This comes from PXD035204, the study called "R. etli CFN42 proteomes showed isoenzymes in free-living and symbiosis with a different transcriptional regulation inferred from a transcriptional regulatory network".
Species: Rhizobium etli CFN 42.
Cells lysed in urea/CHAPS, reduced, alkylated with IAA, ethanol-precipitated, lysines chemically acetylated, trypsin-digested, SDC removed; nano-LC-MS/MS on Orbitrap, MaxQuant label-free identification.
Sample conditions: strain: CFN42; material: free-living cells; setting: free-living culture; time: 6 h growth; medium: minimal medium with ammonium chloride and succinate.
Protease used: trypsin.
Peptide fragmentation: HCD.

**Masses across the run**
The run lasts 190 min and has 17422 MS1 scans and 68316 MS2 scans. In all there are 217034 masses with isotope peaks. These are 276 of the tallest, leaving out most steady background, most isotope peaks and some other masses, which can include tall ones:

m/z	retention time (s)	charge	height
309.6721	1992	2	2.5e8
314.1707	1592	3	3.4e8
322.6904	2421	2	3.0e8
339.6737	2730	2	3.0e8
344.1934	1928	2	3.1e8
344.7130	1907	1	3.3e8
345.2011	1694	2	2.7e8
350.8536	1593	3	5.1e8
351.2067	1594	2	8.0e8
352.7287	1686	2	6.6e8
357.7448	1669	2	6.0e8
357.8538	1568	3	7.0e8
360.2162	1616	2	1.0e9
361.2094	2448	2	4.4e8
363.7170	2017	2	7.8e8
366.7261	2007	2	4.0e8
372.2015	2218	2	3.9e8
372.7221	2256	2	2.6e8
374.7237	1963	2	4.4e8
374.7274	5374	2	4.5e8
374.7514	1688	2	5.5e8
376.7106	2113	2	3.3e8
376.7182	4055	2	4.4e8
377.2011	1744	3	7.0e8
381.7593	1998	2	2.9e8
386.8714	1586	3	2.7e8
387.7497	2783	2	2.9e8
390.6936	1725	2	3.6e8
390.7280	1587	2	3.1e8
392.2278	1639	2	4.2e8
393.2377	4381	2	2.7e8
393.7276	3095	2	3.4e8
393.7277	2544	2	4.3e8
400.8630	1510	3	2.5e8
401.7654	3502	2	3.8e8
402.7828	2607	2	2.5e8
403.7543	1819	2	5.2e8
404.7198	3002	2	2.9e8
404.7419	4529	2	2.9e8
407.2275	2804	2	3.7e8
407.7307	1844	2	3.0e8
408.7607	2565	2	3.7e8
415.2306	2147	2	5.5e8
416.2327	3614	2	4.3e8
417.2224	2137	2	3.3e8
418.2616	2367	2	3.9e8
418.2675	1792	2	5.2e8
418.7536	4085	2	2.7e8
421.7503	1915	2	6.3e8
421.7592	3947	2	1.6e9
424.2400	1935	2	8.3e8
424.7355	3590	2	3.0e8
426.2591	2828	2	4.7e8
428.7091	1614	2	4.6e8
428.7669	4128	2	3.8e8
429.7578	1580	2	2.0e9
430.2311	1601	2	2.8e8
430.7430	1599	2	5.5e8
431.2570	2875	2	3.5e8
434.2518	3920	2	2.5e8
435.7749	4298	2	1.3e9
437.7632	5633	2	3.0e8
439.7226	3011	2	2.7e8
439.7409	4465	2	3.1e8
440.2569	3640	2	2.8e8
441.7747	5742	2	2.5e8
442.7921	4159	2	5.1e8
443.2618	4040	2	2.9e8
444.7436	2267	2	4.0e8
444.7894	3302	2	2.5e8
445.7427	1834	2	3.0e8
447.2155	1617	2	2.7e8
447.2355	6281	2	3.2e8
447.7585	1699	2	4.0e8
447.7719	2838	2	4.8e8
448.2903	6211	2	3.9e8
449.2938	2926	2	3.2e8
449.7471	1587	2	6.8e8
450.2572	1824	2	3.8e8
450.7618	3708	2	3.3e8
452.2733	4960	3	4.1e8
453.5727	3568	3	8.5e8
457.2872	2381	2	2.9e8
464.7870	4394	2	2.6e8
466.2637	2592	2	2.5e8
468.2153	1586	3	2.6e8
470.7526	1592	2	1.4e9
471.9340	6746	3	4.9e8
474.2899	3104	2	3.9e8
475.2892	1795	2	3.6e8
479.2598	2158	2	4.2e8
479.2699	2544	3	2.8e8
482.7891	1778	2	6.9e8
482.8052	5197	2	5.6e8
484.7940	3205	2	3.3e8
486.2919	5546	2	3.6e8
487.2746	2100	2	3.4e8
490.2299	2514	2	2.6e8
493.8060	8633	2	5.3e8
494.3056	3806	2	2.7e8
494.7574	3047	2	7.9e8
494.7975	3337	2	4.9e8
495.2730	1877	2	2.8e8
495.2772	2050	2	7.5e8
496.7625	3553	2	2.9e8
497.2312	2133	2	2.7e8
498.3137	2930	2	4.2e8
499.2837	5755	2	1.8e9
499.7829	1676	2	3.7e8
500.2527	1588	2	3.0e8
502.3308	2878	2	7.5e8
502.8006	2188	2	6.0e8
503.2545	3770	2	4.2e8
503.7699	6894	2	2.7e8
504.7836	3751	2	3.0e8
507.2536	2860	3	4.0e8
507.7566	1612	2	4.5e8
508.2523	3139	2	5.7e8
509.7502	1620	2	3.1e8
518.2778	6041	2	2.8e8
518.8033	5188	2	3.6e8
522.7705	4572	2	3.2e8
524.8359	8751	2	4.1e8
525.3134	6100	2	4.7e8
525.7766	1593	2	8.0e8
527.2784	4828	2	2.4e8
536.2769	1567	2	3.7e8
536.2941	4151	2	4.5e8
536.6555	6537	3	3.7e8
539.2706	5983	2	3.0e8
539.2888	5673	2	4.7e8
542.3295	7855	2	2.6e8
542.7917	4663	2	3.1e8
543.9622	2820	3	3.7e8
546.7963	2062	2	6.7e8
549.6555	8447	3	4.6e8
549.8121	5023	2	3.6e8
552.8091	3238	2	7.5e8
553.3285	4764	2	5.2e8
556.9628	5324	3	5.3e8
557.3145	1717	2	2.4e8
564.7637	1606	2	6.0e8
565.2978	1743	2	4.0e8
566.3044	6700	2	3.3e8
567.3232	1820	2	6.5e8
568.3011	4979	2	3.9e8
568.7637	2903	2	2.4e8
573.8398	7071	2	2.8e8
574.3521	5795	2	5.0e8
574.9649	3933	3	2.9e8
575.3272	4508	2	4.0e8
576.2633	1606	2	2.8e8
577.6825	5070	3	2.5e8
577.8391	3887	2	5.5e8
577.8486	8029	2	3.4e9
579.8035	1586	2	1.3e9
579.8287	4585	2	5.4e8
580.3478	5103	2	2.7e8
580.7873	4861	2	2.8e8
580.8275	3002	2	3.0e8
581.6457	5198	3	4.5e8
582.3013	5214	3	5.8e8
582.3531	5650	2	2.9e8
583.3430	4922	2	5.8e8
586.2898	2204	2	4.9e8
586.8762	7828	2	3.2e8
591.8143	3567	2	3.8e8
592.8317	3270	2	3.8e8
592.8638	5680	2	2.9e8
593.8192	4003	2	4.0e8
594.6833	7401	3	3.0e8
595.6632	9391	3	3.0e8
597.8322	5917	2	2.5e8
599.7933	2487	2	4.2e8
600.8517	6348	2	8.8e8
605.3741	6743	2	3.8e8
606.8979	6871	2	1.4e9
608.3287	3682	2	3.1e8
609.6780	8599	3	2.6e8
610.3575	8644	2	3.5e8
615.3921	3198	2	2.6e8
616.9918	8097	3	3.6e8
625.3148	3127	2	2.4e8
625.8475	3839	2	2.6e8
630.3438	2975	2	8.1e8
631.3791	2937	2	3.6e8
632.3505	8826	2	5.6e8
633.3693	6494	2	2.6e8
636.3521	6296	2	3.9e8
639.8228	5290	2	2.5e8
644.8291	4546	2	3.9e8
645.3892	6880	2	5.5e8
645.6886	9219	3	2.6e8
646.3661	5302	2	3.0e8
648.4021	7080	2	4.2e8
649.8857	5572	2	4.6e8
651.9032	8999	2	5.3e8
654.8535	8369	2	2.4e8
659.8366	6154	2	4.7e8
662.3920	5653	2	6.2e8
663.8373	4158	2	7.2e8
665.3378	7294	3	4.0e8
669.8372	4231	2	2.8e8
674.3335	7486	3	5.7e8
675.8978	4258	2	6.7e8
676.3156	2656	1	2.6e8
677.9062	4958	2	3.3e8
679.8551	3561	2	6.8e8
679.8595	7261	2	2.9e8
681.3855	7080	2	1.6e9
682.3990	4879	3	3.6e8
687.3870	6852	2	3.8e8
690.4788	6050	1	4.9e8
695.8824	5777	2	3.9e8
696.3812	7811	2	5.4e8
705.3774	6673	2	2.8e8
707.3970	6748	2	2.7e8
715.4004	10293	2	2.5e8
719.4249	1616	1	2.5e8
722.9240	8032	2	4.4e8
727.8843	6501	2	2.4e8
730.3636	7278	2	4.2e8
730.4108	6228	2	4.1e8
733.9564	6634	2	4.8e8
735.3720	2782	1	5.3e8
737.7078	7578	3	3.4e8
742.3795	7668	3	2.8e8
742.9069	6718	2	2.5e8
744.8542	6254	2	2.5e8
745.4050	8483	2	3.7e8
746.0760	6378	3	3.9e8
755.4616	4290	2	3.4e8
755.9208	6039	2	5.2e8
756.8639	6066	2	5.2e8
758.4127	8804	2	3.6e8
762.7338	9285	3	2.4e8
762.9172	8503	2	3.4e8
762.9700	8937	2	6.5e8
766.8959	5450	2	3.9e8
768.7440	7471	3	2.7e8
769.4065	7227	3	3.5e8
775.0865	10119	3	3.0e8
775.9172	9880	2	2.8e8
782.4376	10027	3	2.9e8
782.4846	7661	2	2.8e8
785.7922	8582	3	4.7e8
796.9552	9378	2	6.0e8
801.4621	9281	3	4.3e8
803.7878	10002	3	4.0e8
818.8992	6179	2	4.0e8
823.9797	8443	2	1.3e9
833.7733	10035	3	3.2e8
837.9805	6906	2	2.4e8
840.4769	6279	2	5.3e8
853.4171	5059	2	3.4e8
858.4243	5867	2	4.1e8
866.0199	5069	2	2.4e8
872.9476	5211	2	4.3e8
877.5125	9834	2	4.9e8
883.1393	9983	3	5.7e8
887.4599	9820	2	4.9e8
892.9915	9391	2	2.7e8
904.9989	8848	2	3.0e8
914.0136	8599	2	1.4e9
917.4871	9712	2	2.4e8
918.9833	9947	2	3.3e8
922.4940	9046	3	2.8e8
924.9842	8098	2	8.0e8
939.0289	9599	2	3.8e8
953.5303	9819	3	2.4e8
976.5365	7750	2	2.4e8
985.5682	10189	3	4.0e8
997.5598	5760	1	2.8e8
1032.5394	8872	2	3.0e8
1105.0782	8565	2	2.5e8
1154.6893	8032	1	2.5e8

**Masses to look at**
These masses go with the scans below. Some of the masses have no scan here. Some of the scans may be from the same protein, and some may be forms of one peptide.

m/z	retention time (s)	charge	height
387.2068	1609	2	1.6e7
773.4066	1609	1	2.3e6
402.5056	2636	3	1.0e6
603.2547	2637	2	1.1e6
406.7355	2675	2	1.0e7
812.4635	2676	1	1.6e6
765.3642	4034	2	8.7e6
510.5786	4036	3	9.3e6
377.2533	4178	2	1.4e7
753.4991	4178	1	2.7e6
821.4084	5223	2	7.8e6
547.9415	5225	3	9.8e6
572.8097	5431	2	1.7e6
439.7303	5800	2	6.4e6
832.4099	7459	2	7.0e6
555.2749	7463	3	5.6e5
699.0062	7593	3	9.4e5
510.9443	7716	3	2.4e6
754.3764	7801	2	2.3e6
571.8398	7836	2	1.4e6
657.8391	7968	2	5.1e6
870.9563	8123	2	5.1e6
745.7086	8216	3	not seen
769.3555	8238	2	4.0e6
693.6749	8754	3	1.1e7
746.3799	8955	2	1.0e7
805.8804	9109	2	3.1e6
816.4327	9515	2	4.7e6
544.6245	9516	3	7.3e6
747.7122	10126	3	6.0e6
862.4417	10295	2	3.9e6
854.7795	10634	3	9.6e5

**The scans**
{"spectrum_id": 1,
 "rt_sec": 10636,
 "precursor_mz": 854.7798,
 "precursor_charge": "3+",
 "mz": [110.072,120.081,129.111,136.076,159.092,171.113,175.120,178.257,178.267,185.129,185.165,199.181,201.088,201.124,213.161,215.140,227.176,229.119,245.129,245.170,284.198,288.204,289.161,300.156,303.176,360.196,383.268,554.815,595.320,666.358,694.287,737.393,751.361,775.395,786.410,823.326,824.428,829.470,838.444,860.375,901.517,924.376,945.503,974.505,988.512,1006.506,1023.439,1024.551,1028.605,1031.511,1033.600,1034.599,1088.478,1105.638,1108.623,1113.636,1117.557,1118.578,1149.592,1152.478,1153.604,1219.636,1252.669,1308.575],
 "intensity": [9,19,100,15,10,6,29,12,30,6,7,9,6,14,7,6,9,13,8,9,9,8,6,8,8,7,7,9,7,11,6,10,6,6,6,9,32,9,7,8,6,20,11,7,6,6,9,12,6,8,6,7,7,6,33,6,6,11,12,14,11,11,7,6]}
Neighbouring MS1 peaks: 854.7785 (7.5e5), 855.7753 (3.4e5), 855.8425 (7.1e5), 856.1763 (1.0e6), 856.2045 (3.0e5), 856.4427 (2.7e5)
Best match: no confident match

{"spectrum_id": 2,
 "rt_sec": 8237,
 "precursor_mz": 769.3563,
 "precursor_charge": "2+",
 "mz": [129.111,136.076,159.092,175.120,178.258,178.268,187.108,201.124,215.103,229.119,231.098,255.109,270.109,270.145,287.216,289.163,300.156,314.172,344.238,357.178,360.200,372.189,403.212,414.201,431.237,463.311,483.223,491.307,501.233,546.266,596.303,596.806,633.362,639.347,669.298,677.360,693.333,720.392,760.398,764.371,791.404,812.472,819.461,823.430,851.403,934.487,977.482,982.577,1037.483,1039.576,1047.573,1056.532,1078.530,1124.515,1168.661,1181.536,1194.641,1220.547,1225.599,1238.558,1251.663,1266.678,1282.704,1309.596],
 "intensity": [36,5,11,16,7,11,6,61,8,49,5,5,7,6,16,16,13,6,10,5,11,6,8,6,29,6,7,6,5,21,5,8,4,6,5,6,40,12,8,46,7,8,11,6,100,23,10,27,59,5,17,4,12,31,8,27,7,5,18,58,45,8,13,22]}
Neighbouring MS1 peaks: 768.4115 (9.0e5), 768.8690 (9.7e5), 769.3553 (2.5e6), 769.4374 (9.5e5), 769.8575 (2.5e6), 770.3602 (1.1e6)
Best match: DLAGGSWSAFDAAGGR, probability 99%
Explained peaks:
ion	m/z
imm. W	159.092
y1	175.120
a2	201.124
b2	229.119
y3	289.163
b3	300.156
b4	357.178
y4	360.200
b5	414.201
y5	431.237
b6-H2O	483.223
b6	501.233
y6	546.266
b7-H2O	669.298
y7	693.333
y8	764.371
y9	851.403
y10	1037.483
y11	1124.515
y12	1181.536
y13-H2O	1220.547
y13	1238.558
y14	1309.596

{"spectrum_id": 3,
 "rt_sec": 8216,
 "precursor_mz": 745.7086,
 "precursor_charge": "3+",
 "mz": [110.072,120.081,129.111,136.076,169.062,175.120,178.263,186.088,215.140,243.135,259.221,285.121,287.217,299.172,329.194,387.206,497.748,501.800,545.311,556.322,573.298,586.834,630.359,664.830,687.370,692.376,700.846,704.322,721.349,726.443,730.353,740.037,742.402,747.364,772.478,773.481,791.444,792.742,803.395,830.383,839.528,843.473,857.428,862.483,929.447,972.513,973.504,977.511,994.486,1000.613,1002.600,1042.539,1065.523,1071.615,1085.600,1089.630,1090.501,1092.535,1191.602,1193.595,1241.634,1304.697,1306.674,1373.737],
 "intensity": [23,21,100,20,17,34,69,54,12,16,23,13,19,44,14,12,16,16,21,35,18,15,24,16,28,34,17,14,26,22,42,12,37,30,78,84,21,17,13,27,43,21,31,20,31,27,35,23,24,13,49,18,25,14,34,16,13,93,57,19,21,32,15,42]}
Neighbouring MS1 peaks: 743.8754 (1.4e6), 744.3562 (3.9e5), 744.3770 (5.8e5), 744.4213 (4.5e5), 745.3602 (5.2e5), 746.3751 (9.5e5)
Best match: RIGDDAMAVLQAHDWPGNIR, probability 90%
Explained peaks:
ion	m/z
imm. H	110.072
y1	175.120
y8 2+	497.748
y5	556.322
precursor-NH3 3+	740.037
y6	742.402
b14 2+	747.364
b8	830.383
y7	857.428
b9	929.447
y8	994.486
b10	1042.539
y9	1065.523
y10	1193.595
b12	1241.634
y11	1306.674
Another precursor seems to contribute: GQLVDDAVFAEAVR, charge 2, m/z 745.39; its peaks: b2 186.088, b3 299.172, y6 692.376, y7 791.444, y8 862.483, y9 977.511, y10 1092.535, y11 1191.602, y12 1304.697

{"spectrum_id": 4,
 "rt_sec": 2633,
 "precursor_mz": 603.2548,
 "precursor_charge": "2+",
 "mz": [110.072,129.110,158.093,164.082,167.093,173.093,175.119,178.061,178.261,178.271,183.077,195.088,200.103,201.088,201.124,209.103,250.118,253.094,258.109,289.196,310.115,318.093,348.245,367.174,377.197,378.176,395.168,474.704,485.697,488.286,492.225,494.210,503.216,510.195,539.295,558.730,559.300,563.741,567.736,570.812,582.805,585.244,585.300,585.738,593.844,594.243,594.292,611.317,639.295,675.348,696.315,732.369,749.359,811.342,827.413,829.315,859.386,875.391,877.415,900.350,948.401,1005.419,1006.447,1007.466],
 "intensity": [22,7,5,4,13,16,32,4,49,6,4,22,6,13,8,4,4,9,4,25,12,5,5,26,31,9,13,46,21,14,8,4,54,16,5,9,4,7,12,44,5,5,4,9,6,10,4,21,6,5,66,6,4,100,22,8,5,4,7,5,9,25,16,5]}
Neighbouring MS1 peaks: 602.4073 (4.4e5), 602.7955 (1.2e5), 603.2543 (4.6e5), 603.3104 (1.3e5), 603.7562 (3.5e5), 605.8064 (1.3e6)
Best match: AEGHDGFDAMR, probability 99%
Explained peaks:
ion	m/z
imm. H	110.072
y1-NH3	158.093
int. GH-CO	167.093
a2	173.093
y1	175.119
b2-H2O	183.077
int. GH	195.088
b2	201.088
int. HD	253.094
b3	258.109
int. GHD	310.115
a4	367.174
y3	377.197
b4	395.168
y8 2+	474.704
y4	492.225
y9-H2O 2+	494.210
y9 2+	503.216
b5	510.195
y10-H2O 2+	558.730
y10 2+	567.736
y5	639.295
y6	696.315
y7	811.342
b8	829.315
b9	900.350
y8	948.401
y9	1005.419

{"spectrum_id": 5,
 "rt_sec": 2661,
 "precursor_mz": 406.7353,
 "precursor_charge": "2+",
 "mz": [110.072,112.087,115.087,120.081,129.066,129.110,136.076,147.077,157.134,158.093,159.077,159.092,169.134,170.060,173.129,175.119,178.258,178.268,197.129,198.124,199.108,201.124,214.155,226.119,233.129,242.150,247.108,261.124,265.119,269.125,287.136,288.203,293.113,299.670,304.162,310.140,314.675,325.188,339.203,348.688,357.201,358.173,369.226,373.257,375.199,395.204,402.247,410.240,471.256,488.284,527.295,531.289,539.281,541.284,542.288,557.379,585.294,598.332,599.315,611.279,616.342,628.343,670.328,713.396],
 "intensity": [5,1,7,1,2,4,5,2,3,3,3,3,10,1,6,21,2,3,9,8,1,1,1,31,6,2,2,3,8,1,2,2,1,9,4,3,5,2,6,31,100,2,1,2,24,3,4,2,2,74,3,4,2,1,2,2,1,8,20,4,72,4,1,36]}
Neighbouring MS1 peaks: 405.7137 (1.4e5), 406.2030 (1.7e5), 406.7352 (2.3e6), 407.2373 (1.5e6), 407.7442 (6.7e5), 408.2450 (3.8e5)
Best match: VPQLAER, probability 99%
Explained peaks:
ion	m/z
imm. R-NH3	112.087
y1-NH3	158.093
a2	169.134
y1	175.119
b2	197.129
int. PQ-CO	198.124
int. QL-CO	214.155
int. PQ	226.119
int. QL	242.150
y2-NH3	287.136
y5-H2O 2+	299.670
y2	304.162
b3	325.188
int. PQL	339.203
y6-NH3 2+	348.688
y6 2+	357.201
y3-NH3	358.173
y3	375.199
int. PQLA	410.240
y4-NH3	471.256
y4	488.284
int. PQLAE	539.281
y5-H2O	598.332
y5-NH3	599.315
y5	616.342
y6	713.396

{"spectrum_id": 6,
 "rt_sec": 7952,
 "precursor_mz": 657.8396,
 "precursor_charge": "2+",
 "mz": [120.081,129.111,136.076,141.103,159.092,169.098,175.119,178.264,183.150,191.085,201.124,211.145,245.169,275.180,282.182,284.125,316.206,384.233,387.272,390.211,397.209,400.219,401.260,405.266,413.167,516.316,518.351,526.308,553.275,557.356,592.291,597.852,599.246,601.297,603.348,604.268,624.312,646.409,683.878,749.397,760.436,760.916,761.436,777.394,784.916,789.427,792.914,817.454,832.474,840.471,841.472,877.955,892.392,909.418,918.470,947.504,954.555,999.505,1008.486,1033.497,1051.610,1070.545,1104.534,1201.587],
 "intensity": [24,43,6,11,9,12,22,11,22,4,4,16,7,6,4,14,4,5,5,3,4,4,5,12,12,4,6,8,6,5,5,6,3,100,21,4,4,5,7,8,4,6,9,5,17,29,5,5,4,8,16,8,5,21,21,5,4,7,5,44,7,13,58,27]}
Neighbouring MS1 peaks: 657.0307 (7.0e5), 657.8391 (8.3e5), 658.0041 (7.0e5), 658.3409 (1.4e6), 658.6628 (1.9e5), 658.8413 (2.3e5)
Best match: IPADEWSELVR, probability 99%
Explained peaks:
ion	m/z
int. PA-CO	141.103
imm. W	159.092
int. PA	169.098
y1	175.119
a2	183.150
b2	211.145
b3	282.182
int. PAD	284.125
y3	387.272
b4	397.209
int. PADE	413.167
y4	516.316
y10-H2O 2+	592.291
int. PADEW	599.246
y10 2+	601.297
y5	603.348
y6	789.427
y7	918.470
y8	1033.497
y9	1104.534
y10	1201.587

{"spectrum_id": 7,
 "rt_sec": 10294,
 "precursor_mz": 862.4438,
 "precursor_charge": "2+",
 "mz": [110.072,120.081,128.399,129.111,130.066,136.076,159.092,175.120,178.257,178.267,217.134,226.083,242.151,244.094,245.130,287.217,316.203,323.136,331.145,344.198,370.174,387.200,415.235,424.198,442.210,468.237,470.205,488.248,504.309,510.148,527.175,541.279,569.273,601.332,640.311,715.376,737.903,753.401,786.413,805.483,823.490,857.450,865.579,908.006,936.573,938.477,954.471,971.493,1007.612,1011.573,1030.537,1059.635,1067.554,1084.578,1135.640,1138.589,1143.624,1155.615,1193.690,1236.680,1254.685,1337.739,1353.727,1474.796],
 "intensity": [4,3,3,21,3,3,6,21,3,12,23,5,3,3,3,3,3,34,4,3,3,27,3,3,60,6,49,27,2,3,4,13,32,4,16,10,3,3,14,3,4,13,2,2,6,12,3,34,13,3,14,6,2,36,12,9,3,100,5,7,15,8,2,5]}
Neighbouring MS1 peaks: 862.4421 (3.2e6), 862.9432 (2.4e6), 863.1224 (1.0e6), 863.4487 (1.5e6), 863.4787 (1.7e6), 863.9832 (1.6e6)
Best match: AN[-17.0265]GPFVALNAANITPDR, probability 35%; alternatively AN[-17.0265]GPFVAINAANITPDR, probability 35%
Explained peaks for the first candidate:
ion	m/z
imm. F	120.081
y1	175.120
int. PF-CO	217.134
b3	226.083
int. PF	245.130
b4	323.136
int. PFV	344.198
y3-NH3	370.174
y3	387.200
int. PFVA	415.235
a5	442.210
b5	470.205
y4	488.248
a6	541.279
b6	569.273
y5	601.332
b7	640.311
y6	715.376
b8	753.401
y7	786.413
y8	857.450
b10	938.477
y9-NH3	954.471
y9	971.493
y10-NH3	1067.554
y10	1084.578
y11-NH3	1138.589
y11	1155.615
y12-H2O	1236.680
y12	1254.685

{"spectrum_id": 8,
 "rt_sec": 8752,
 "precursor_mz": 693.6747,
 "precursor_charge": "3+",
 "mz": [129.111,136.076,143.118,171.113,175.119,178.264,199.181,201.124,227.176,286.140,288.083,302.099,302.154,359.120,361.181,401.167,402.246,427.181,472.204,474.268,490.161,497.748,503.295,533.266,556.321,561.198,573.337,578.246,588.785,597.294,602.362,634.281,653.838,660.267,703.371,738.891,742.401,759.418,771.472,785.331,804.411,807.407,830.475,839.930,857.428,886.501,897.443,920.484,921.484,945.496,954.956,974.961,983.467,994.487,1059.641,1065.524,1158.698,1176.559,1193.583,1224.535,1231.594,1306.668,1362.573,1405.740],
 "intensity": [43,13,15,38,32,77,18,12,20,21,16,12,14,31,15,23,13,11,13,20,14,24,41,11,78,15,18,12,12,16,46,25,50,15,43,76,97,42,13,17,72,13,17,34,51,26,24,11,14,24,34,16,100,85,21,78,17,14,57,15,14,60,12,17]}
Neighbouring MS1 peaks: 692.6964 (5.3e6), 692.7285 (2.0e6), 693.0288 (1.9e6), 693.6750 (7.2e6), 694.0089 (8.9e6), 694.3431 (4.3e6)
Compared with scan 3, this peptide measures about 156.10 Da lighter. Shared peaks include that scan's y5, y6, y7, y8, y8 2+, y9, y10 and y11.
Best match: IGDDAMAVLQAHDWPGNIR, probability 99%
Explained peaks:
ion	m/z
a2	143.118
b2	171.113
y1	175.119
b3	286.140
int. GDD	288.083
int. DDA	302.099
int. MAV	302.154
int. GDDA	359.120
b4	401.167
y3	402.246
b5	472.204
y8 2+	497.748
y9 2+	533.266
y5	556.321
y10-NH3 2+	588.785
y10 2+	597.294
y11 2+	653.838
y12 2+	703.371
y13 2+	738.891
y6	742.401
y14 2+	804.411
y15 2+	839.930
y7	857.428
y16 2+	897.443
y17 2+	954.956
y18-NH3 2+	974.961
y18 2+	983.467
y8	994.487
y9	1065.524
y10-NH3	1176.559
y10	1193.583
y11	1306.668
y12	1405.740

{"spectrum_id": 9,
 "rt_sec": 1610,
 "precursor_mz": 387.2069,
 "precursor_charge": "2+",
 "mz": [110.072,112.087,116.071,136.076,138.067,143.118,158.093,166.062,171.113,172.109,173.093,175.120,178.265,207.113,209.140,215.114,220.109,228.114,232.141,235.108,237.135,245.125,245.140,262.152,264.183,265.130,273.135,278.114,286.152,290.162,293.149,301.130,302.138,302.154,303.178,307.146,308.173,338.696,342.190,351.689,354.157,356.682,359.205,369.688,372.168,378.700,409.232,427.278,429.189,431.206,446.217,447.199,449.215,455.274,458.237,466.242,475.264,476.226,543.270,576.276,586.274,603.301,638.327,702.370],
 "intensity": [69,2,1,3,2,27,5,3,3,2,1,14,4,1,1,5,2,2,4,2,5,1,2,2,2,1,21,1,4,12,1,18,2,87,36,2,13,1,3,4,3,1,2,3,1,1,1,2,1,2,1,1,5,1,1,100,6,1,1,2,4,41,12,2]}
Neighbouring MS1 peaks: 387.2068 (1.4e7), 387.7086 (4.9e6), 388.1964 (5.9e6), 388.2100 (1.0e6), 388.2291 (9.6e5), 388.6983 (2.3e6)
Best match: AVHYAGR, probability 99%
Explained peaks:
ion	m/z
imm. H	110.072
imm. R-NH3	112.087
imm. Y	136.076
a2	143.118
y1-NH3	158.093
b2	171.113
y1	175.120
int. YA-CO	207.113
int. VH-CO	209.140
y2-NH3	215.114
y2	232.141
int. YA	235.108
int. VH	237.135
int. HY-CO	273.135
y3-NH3	286.152
b3-H2O	290.162
int. HY	301.130
y5 2+	302.154
y3	303.178
b3	308.173
y6 2+	351.689
int. HYA	372.168
int. HYAG	429.189
y4-NH3	449.215
y4	466.242
y5-NH3	586.274
y5	603.301
y6	702.370

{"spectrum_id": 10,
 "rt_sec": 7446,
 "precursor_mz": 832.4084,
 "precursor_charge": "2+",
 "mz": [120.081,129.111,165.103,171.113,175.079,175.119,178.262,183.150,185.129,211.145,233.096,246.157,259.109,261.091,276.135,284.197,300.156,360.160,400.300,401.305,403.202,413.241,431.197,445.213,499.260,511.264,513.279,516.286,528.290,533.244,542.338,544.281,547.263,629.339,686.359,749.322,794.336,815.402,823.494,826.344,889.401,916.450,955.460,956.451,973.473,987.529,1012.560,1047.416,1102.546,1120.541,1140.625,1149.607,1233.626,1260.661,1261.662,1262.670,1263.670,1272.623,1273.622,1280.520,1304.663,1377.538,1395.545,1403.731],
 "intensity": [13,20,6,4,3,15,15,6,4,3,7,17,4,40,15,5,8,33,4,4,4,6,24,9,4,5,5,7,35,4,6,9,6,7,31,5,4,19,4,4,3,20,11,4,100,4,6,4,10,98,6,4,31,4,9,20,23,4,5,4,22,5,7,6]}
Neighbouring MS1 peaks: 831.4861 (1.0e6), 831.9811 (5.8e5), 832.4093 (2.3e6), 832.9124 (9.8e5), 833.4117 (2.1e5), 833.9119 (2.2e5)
Best match: MEVALFGTEGTPGQAR, probability 99%
Explained peaks:
ion	m/z
imm. F	120.081
int. VA	171.113
y1	175.119
int. AL	185.129
a2	233.096
y2	246.157
b2	261.091
int. VAL	284.197
int. EVA	300.156
b3	360.160
a4	403.202
int. EVAL	413.241
b4	431.197
y5-NH3	511.264
a5	516.286
y5	528.290
b5	544.281
y6	629.339
y7	686.359
y8	815.402
y9	916.450
y10-H2O	955.460
y10-NH3	956.451
y10	973.473
y11	1120.541
y12	1233.626
y13	1304.663
y14	1403.731

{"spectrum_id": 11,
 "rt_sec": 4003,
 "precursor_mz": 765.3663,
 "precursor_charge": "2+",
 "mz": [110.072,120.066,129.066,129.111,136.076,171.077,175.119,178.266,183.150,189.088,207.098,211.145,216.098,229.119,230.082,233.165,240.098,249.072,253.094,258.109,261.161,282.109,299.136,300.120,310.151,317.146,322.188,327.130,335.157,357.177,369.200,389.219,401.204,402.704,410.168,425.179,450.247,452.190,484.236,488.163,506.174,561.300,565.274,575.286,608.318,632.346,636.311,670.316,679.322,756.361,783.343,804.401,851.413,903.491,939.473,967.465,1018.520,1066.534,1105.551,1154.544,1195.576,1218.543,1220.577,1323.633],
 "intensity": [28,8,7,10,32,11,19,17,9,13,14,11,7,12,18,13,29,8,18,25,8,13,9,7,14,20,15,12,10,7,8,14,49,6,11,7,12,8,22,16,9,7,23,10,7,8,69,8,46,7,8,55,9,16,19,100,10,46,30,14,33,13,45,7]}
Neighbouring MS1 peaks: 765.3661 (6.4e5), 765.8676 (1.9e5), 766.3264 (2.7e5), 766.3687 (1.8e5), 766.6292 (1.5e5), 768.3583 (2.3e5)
Best match: TAHDSDSALAAISDR, probability 99%
Explained peaks:
ion	m/z
imm. H	110.072
y1	175.119
b3	310.151
b4	425.179
y5	561.300
y13-H2O 2+	670.316
y13 2+	679.322
precursor-H2O 2+	756.361
y9	903.491
y10	1018.520
y11	1105.551
y12	1220.577

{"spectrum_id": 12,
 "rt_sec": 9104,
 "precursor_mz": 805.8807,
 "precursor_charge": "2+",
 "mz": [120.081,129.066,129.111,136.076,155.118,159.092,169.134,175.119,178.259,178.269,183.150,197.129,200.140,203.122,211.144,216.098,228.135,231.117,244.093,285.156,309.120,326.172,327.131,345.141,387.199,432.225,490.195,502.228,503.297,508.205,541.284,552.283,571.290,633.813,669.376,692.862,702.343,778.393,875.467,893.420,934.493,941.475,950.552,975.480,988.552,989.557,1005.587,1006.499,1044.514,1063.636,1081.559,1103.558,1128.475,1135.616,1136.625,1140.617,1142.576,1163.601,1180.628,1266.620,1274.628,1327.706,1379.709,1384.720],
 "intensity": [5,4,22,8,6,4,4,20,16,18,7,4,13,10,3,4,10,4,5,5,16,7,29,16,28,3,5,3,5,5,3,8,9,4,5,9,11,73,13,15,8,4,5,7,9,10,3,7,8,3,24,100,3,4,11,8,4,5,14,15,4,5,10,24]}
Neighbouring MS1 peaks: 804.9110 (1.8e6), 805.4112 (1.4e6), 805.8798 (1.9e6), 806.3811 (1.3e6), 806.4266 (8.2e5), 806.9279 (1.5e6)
Best match: ESQYPIDPMFLDR, probability 99%
Explained peaks:
ion	m/z
imm. F	120.081
imm. Y	136.076
y1	175.119
int. PI-CO	183.150
int. PI	211.144
int. SQ	216.098
int. PID	326.172
b3-H2O	327.131
b3	345.141
b4-H2O	490.195
b4	508.205
y9 2+	552.283
y10 2+	633.813
y6	778.393
y7	893.420
y8	1006.499
y9	1103.558
y10	1266.620

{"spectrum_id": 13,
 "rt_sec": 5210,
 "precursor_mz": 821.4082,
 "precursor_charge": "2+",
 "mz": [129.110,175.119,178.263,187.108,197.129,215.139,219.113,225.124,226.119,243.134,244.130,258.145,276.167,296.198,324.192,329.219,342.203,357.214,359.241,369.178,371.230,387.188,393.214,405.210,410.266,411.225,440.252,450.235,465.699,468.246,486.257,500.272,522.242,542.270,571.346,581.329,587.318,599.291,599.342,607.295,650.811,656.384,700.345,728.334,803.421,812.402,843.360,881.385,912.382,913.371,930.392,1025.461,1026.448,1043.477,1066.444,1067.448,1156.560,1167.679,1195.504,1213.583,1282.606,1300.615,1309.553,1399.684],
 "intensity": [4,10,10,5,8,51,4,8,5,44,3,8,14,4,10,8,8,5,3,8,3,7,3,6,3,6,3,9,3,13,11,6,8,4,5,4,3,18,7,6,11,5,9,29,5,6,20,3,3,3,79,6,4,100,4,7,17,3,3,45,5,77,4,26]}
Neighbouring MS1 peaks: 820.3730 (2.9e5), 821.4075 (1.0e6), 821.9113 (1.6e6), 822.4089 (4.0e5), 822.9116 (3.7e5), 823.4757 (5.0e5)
Best match: EIVSGILSDEGHETR, probability 99%
Explained peaks:
ion	m/z
y1	175.119
int. VS	187.108
a2	215.139
b2-H2O	225.124
int. VSG-H2O	226.119
b2	243.134
int. VSG	244.130
int. SGI	258.145
y2	276.167
b3-H2O	324.192
b3	342.203
int. IVSG	357.214
int. SGIL	371.230
y3	405.210
b4-H2O	411.225
y8 2+	465.699
b5-H2O	468.246
b5	486.257
y9 2+	522.242
y4	542.270
a6	571.346
b6-H2O	581.329
y5	599.291
b6	599.342
y11 2+	607.295
y12 2+	650.811
y13 2+	700.345
y6	728.334
precursor-H2O 2+	812.402
y7	843.360
y8-H2O	912.382
y8-NH3	913.371
y8	930.392
y9-H2O	1025.461
y9-NH3	1026.448
y9	1043.477
y10	1156.560
y11	1213.583
y12-H2O	1282.606
y12	1300.615
y13	1399.684

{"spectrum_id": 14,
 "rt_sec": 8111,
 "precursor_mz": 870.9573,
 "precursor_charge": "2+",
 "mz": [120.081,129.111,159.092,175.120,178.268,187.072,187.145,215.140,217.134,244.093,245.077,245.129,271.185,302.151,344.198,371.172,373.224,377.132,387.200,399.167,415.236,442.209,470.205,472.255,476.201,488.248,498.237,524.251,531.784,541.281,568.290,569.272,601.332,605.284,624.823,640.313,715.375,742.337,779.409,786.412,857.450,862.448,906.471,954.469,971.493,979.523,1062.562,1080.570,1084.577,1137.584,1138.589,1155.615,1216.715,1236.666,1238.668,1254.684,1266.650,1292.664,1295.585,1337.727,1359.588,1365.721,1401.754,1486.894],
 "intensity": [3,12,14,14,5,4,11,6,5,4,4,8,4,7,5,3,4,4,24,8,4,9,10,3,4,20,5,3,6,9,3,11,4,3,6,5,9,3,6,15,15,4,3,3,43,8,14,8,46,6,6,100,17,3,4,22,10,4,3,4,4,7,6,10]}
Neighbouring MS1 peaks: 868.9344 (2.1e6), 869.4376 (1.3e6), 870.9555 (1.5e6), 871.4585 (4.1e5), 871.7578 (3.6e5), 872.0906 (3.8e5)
Best match: ANGPFVALNAANITPDR, probability 50%; alternatively ANGPFVAINAANITPDR, probability 50%
Explained peaks for the first candidate:
ion	m/z
imm. F	120.081
y1	175.120
int. IT-CO	187.145
int. IT	215.140
int. PF-CO	217.134
int. PF	245.129
int. GPF	302.151
int. PFV	344.198
y3	387.200
int. PFVA	415.236
b5-NH3	470.205
y4	488.248
b6-H2O	568.290
b6-NH3	569.272
y5	601.332
b7-NH3	640.313
y6	715.375
y7	786.412
y8	857.450
precursor-NH3 2+	862.448
y9-NH3	954.469
y9	971.493
y10	1084.577
y11-NH3	1138.589
y11	1155.615
y12-H2O	1236.666
y12	1254.684
y13	1401.754

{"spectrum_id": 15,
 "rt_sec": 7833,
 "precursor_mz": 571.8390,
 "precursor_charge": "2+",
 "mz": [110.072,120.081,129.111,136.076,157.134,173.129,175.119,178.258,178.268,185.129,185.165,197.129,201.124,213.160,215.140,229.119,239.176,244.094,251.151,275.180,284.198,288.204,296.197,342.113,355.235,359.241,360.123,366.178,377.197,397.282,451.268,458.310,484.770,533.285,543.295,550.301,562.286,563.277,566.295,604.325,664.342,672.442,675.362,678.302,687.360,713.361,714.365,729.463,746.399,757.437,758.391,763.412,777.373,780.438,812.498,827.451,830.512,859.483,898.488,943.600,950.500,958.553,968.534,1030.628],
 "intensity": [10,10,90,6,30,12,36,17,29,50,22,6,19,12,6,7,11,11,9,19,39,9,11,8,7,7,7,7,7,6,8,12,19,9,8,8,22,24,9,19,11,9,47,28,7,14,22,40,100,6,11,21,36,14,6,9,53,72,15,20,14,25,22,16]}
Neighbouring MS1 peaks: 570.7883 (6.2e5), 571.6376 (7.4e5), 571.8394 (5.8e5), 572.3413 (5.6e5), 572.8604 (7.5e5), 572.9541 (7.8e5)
Best match: ALVIAAANMLR, probability 99%
Explained peaks:
ion	m/z
a2	157.134
y1	175.119
b2	185.129
b3	284.198
y2	288.204
int. VIAA	355.235
b4	397.282
y4	533.285
y5	604.325
y6	675.362
y7	746.399
y8	859.483
y9	958.553
Another precursor seems to contribute: LSLTGTIIVAR, charge 2, m/z 572.36; its peaks: b2 201.124, y4 458.310, y6 672.442, y7 729.463, y8 830.512, y9 943.600, y10 1030.628

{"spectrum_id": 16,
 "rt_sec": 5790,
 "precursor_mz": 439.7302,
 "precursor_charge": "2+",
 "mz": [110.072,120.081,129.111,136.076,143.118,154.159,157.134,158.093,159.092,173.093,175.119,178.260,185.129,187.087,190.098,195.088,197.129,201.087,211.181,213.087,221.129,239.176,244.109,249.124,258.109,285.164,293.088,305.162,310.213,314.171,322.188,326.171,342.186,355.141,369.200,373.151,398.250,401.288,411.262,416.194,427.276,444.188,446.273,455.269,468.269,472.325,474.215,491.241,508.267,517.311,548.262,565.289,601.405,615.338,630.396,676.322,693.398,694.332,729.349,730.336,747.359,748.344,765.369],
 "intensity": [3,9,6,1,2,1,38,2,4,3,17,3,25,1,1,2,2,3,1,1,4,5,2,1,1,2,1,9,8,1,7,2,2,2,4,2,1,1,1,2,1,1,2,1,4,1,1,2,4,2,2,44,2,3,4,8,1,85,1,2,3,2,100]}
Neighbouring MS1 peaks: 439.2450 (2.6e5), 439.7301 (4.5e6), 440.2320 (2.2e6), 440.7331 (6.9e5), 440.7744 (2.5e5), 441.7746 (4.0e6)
Best match: IAEGWFR, probability 99%
Explained peaks:
ion	m/z
imm. F	120.081
a2	157.134
y1-NH3	158.093
imm. W	159.092
int. AE-CO	173.093
y1	175.119
b2	185.129
int. AE	201.087
int. GW	244.109
int. AEG	258.109
y2-NH3	305.162
b3	314.171
y2	322.188
int. EGW-H2O	355.141
int. EGW	373.151
int. AEGW	444.188
y3-NH3	491.241
y3	508.267
y4-NH3	548.262
y4	565.289
y5-H2O	676.322
y5	694.332
y6-H2O	747.359
y6-NH3	748.344
y6	765.369

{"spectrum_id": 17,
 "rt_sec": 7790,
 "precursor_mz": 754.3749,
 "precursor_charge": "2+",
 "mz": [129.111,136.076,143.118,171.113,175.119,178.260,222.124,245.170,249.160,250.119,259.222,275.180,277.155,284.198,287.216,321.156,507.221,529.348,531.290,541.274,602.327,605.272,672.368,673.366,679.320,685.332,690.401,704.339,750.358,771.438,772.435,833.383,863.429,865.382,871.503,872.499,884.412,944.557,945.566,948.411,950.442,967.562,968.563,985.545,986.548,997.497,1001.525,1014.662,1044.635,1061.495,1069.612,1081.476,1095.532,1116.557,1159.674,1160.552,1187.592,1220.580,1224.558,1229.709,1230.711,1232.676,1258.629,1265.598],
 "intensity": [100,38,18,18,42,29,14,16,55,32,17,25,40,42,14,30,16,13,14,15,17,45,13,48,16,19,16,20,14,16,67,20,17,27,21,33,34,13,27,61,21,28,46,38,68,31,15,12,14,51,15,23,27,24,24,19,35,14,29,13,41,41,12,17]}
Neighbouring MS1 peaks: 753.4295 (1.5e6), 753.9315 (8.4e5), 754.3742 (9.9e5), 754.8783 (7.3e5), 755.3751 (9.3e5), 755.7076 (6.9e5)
Best match: GILYLDEVGEM[+15.9949]PR, probability 99%
Explained peaks:
ion	m/z
imm. Y	136.076
a2	143.118
b2	171.113
y1	175.119
b3	284.198
y5-CH4SO	541.274
y5	605.272
y6	704.339
y7	833.383
y8-CH4SO	884.412
y8	948.411
y9-CH4SO	997.497
y9	1061.495
y10	1224.558

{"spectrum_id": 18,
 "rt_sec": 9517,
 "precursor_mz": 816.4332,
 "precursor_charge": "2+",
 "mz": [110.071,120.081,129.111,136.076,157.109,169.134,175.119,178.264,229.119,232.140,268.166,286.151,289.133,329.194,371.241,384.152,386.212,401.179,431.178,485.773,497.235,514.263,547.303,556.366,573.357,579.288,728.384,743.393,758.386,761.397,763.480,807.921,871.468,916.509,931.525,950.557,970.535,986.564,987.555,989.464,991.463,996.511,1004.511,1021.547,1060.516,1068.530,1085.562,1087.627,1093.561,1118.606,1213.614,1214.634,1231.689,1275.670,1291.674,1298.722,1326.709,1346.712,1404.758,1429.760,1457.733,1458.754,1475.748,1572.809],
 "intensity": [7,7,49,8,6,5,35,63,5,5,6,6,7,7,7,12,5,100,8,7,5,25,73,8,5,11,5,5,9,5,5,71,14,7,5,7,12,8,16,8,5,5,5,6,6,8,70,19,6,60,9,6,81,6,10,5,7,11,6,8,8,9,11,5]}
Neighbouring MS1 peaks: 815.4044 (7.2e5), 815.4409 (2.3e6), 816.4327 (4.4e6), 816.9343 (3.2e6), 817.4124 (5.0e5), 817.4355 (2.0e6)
Best match: REDIPFLVDQLMR, probability 99%
Explained peaks:
ion	m/z
imm. F	120.081
y1-H2O	157.109
y1	175.119
int. DI	229.119
b2	286.151
y2-NH3	289.133
b3-NH3	384.152
b3	401.179
b8 2+	485.773
b4-NH3	497.235
b4	514.263
y4	547.303
y6-H2O	743.393
b6	758.386
y6	761.397
precursor-NH3 2+	807.921
b7	871.468
b8	970.535
y8	1021.547
b9-NH3	1068.530
b9	1085.562
y9	1118.606
b10	1213.614
y10	1231.689
b11	1326.709
y11	1346.712
a12	1429.760
b12	1457.733
y12	1475.748

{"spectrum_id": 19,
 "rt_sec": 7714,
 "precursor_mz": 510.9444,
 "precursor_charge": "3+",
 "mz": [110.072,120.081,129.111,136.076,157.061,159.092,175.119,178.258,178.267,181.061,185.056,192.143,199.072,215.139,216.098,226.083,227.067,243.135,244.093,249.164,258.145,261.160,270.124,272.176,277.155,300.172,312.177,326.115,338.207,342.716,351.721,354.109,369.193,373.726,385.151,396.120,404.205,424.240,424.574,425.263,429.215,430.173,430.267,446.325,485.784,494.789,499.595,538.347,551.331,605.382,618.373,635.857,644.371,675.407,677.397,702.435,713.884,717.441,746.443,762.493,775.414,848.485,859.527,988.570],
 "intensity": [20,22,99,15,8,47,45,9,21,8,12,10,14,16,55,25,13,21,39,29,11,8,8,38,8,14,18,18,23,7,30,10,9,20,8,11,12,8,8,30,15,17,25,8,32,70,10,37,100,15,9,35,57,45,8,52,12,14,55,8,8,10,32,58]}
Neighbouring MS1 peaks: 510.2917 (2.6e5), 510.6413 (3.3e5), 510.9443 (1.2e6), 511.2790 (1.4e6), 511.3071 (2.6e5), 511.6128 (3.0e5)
Best match: NEWIEIAHLIHR, probability 99%
Explained peaks:
ion	m/z
imm. H	110.072
imm. W	159.092
y1	175.119
int. IE-CO	215.139
a2	216.098
b2-H2O	226.083
b2-NH3	227.067
int. IE	243.135
b2	244.093
int. WI-CO	272.176
int. WI	300.172
y2	312.177
y5 2+	338.207
y6 2+	373.726
y3	425.263
int. EWI	429.215
b3	430.173
y7 2+	430.267
y8-H2O 2+	485.784
y8 2+	494.789
y4	538.347
y9 2+	551.331
y10-NH3 2+	635.857
y10 2+	644.371
y5	675.407
y6	746.443
y7	859.527
y8	988.570

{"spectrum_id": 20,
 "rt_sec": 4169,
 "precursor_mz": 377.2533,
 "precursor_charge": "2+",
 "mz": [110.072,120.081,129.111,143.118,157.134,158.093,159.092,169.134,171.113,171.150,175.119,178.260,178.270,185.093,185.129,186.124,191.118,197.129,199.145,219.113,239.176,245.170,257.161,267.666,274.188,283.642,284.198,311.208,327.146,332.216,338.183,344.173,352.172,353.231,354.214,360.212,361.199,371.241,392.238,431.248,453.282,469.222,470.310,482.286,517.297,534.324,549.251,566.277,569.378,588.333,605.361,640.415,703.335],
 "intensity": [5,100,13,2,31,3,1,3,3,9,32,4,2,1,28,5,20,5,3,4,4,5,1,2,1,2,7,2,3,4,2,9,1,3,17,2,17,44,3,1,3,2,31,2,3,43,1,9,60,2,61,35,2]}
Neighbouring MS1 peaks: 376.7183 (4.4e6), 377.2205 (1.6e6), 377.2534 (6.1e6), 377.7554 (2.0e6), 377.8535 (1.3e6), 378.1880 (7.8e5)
Best match: LAVVPVR, probability 99%
Explained peaks:
ion	m/z
int. AV-CO	143.118
a2	157.134
y1-NH3	158.093
int. VP-CO	169.134
int. AV	171.113
int. VV-CO	171.150
y1	175.119
b2	185.129
int. VP	197.129
int. VV	199.145
y2-NH3	257.161
y2	274.188
b3	284.198
y3-H2O	353.231
y3-NH3	354.214
y3	371.241
y4-NH3	453.282
y4	470.310
y5	569.378
y6	640.415

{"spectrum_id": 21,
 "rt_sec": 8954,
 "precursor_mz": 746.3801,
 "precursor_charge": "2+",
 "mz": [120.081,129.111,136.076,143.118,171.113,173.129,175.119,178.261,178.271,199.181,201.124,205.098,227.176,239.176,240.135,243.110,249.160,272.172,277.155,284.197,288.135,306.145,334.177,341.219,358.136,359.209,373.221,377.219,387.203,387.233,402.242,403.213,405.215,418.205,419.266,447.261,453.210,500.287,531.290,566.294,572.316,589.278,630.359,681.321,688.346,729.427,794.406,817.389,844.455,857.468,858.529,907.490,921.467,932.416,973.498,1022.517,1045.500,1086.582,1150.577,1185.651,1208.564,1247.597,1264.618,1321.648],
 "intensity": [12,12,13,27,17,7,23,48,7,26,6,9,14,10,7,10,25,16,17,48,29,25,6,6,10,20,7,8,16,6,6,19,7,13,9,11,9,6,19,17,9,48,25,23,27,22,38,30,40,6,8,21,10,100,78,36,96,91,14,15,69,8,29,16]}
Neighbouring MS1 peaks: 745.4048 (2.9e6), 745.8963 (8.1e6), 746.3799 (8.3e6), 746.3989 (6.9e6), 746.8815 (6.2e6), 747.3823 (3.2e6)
Against scan 17, this peptide measures about 15.99 Da lighter. Shared peaks include that scan's b2, b3 and y1. Moved by the same mass: scan 17's y5 to 589.278, y6 to 688.346, y7 to 817.389, y8 to 932.416, y9 to 1045.500.
Best match: GILYLDEVGEMPR, probability 99%
Explained peaks:
ion	m/z
imm. Y	136.076
a2	143.118
b2	171.113
y1	175.119
y2	272.172
b3	284.197
y3	403.213
a4	419.266
b4	447.261
y5	589.278
y6	688.346
y7	817.389
y8	932.416
y9	1045.500
y10	1208.564
y11	1321.648
Another precursor seems to contribute: LLNQDIIDLYDR, charge 2, m/z 745.90; its peaks: b2 227.176, b3 341.219, y3 453.210, y4 566.294, y5 681.321, y6 794.406, y7 907.490, y8 1022.517, y9 1150.577, y10 1264.618

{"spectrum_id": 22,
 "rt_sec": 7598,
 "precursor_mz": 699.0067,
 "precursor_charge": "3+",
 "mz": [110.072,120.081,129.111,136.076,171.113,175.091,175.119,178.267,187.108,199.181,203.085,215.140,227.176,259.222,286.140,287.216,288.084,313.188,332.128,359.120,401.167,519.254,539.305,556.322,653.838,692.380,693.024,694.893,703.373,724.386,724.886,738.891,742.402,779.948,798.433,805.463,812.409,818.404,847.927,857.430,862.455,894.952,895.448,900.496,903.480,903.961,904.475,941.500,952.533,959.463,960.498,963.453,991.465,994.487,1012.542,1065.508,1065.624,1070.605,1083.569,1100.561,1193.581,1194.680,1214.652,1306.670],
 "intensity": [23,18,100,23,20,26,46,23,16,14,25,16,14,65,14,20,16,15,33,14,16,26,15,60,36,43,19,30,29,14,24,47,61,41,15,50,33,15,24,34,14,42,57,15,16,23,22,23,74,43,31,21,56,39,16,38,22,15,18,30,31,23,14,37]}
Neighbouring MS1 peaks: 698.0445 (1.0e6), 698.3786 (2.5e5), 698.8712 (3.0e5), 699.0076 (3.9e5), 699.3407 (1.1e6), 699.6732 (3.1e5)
Relative to scan 8, the neutral mass is about 16.00 Da heavier. The peaks in common include scan 8's y6, y7, y8, y10, y11, y11 2+, y12 2+ and y13 2+. Shifted by that mass, divided by the ion's charge: scan 8's y14 2+ to 812.409, y15 2+ to 847.927, y18 2+ to 991.465.
Best match: IGDDAM[+15.9949]AVLQAHDWPGNIR, probability 99%
Explained peaks:
ion	m/z
imm. H	110.072
b2	171.113
y1	175.119
b3	286.140
int. GDD	288.084
int. LQA	313.188
int. GDDA	359.120
b4	401.167
y5	556.322
y11 2+	653.838
y12 2+	703.373
y13 2+	738.891
y6	742.402
y14 2+	812.409
y15 2+	847.927
y7	857.430
y18-CH4SO 2+	959.463
y18 2+	991.465
y8	994.487
y10	1193.581
y11	1306.670

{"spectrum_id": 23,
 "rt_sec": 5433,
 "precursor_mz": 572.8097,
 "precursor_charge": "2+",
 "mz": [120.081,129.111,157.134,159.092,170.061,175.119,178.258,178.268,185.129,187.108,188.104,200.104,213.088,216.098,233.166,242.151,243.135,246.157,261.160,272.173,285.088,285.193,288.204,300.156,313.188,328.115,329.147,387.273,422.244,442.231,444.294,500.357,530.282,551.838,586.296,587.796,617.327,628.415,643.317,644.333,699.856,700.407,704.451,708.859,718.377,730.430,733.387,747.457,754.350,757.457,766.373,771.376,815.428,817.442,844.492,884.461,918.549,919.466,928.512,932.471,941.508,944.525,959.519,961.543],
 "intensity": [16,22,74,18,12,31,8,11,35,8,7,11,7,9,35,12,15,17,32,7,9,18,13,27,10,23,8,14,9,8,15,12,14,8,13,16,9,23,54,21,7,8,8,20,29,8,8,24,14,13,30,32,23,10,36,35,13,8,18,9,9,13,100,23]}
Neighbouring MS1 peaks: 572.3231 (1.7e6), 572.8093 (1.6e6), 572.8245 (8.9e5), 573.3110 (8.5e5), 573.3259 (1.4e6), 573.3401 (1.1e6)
Best match: FLLQGPQDAR, probability 99%
Explained peaks:
ion	m/z
imm. F	120.081
y1	175.119
a2	233.166
y2	246.157
b2	261.160
y5	586.296
y6	643.317
y7-NH3	754.350
y7	771.376
y8	884.461
Another precursor seems to contribute: ALDSEQIVIR, charge 2, m/z 572.32; its peaks: b2 185.129, y2 288.204, b3 300.156, y3 387.273, y4 500.357, y5 628.415, y6 757.457, y7 844.492, y8 959.519

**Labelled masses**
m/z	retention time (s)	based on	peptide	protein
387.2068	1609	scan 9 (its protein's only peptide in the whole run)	AVHYAGR	Universal stress protein (Q2KD82) (rests on one peptide)
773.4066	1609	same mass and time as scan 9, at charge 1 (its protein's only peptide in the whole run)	AVHYAGR	Universal stress protein (Q2KD82) (rests on one peptide)
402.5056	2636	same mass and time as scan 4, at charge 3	AEGHDGFDAMR	Uncharacterized protein (Q2K8R6)
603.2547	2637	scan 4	AEGHDGFDAMR	Uncharacterized protein (Q2K8R6)
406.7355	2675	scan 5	VPQLAER	ntrX
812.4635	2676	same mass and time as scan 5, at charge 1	VPQLAER	ntrX
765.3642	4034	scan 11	TAHDSDSALAAISDR	ntrX
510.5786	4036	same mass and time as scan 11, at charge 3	TAHDSDSALAAISDR	ntrX
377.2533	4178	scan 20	LAVVPVR	ntrX
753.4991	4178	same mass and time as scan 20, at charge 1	LAVVPVR	ntrX
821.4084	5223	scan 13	EIVSGILSDEGHETR	ntrX
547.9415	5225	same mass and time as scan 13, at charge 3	EIVSGILSDEGHETR	ntrX
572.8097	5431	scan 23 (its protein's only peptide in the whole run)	FLLQGPQDAR	Hydrolase protein (Q2K056) (rests on one peptide)
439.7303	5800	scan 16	IAEGWFR	ntrX
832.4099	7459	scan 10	MEVALFGTEGTPGQAR	ntrX
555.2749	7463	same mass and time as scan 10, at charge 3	MEVALFGTEGTPGQAR	ntrX
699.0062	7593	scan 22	IGDDAM[+15.9949]AVLQAHDWPGNIR	ntrX
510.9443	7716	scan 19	NEWIEIAHLIHR	cinRch
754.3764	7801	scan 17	GILYLDEVGEM[+15.9949]PR	ntrX
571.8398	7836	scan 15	ALVIAAANMLR	Uncharacterized protein (Q2K8R6)
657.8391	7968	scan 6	IPADEWSELVR	cinRch
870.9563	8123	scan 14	ANGPFVALNAANITPDR (I or L uncertain)	ntrX
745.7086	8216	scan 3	RIGDDAMAVLQAHDWPGNIR	ntrX
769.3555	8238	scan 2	DLAGGSWSAFDAAGGR	Uncharacterized protein (Q2K8R6)
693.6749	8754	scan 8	IGDDAMAVLQAHDWPGNIR	ntrX
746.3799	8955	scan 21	GILYLDEVGEMPR	ntrX
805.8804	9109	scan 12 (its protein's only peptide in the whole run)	ESQYPIDPMFLDR	Probable oxidoreductase protein (Q2KE89) (rests on one peptide)
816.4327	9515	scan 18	REDIPFLVDQLMR	ntrX
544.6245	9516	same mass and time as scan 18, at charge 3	REDIPFLVDQLMR	ntrX
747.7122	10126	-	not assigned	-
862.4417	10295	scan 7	AN[-17.0265]GPFVALNAANITPDR (only a guess)	ntrX, if the peptide is right
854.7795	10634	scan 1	not assigned	-

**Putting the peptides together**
- Scans 2, 4 and 15: 3 peptides of Uncharacterized protein (RHE_CH01985, Q2K8R6). These scans cover residues 17-38 and 242-257 of its 358 residues.
- Scans 3, 5, 8, 10, 11, 13, 14, 16, 17, 18, 20, 21 and 22: 11 peptides of C4-dicarboxylate transport transcriptional regulatory protein DctD (ntrX, Q2K8U8). These scans cover residues 16-45, 190-222, 233-245, 287-293, 300-326 and 338-357 of its 454 residues. Scan 7 may belong here too.
- Scans 6 and 19: 2 peptides of Autoinducer transcriptional regulator protein (cinRch, Q2K653). These scans cover residues 157-167 and 171-182 of its 260 residues.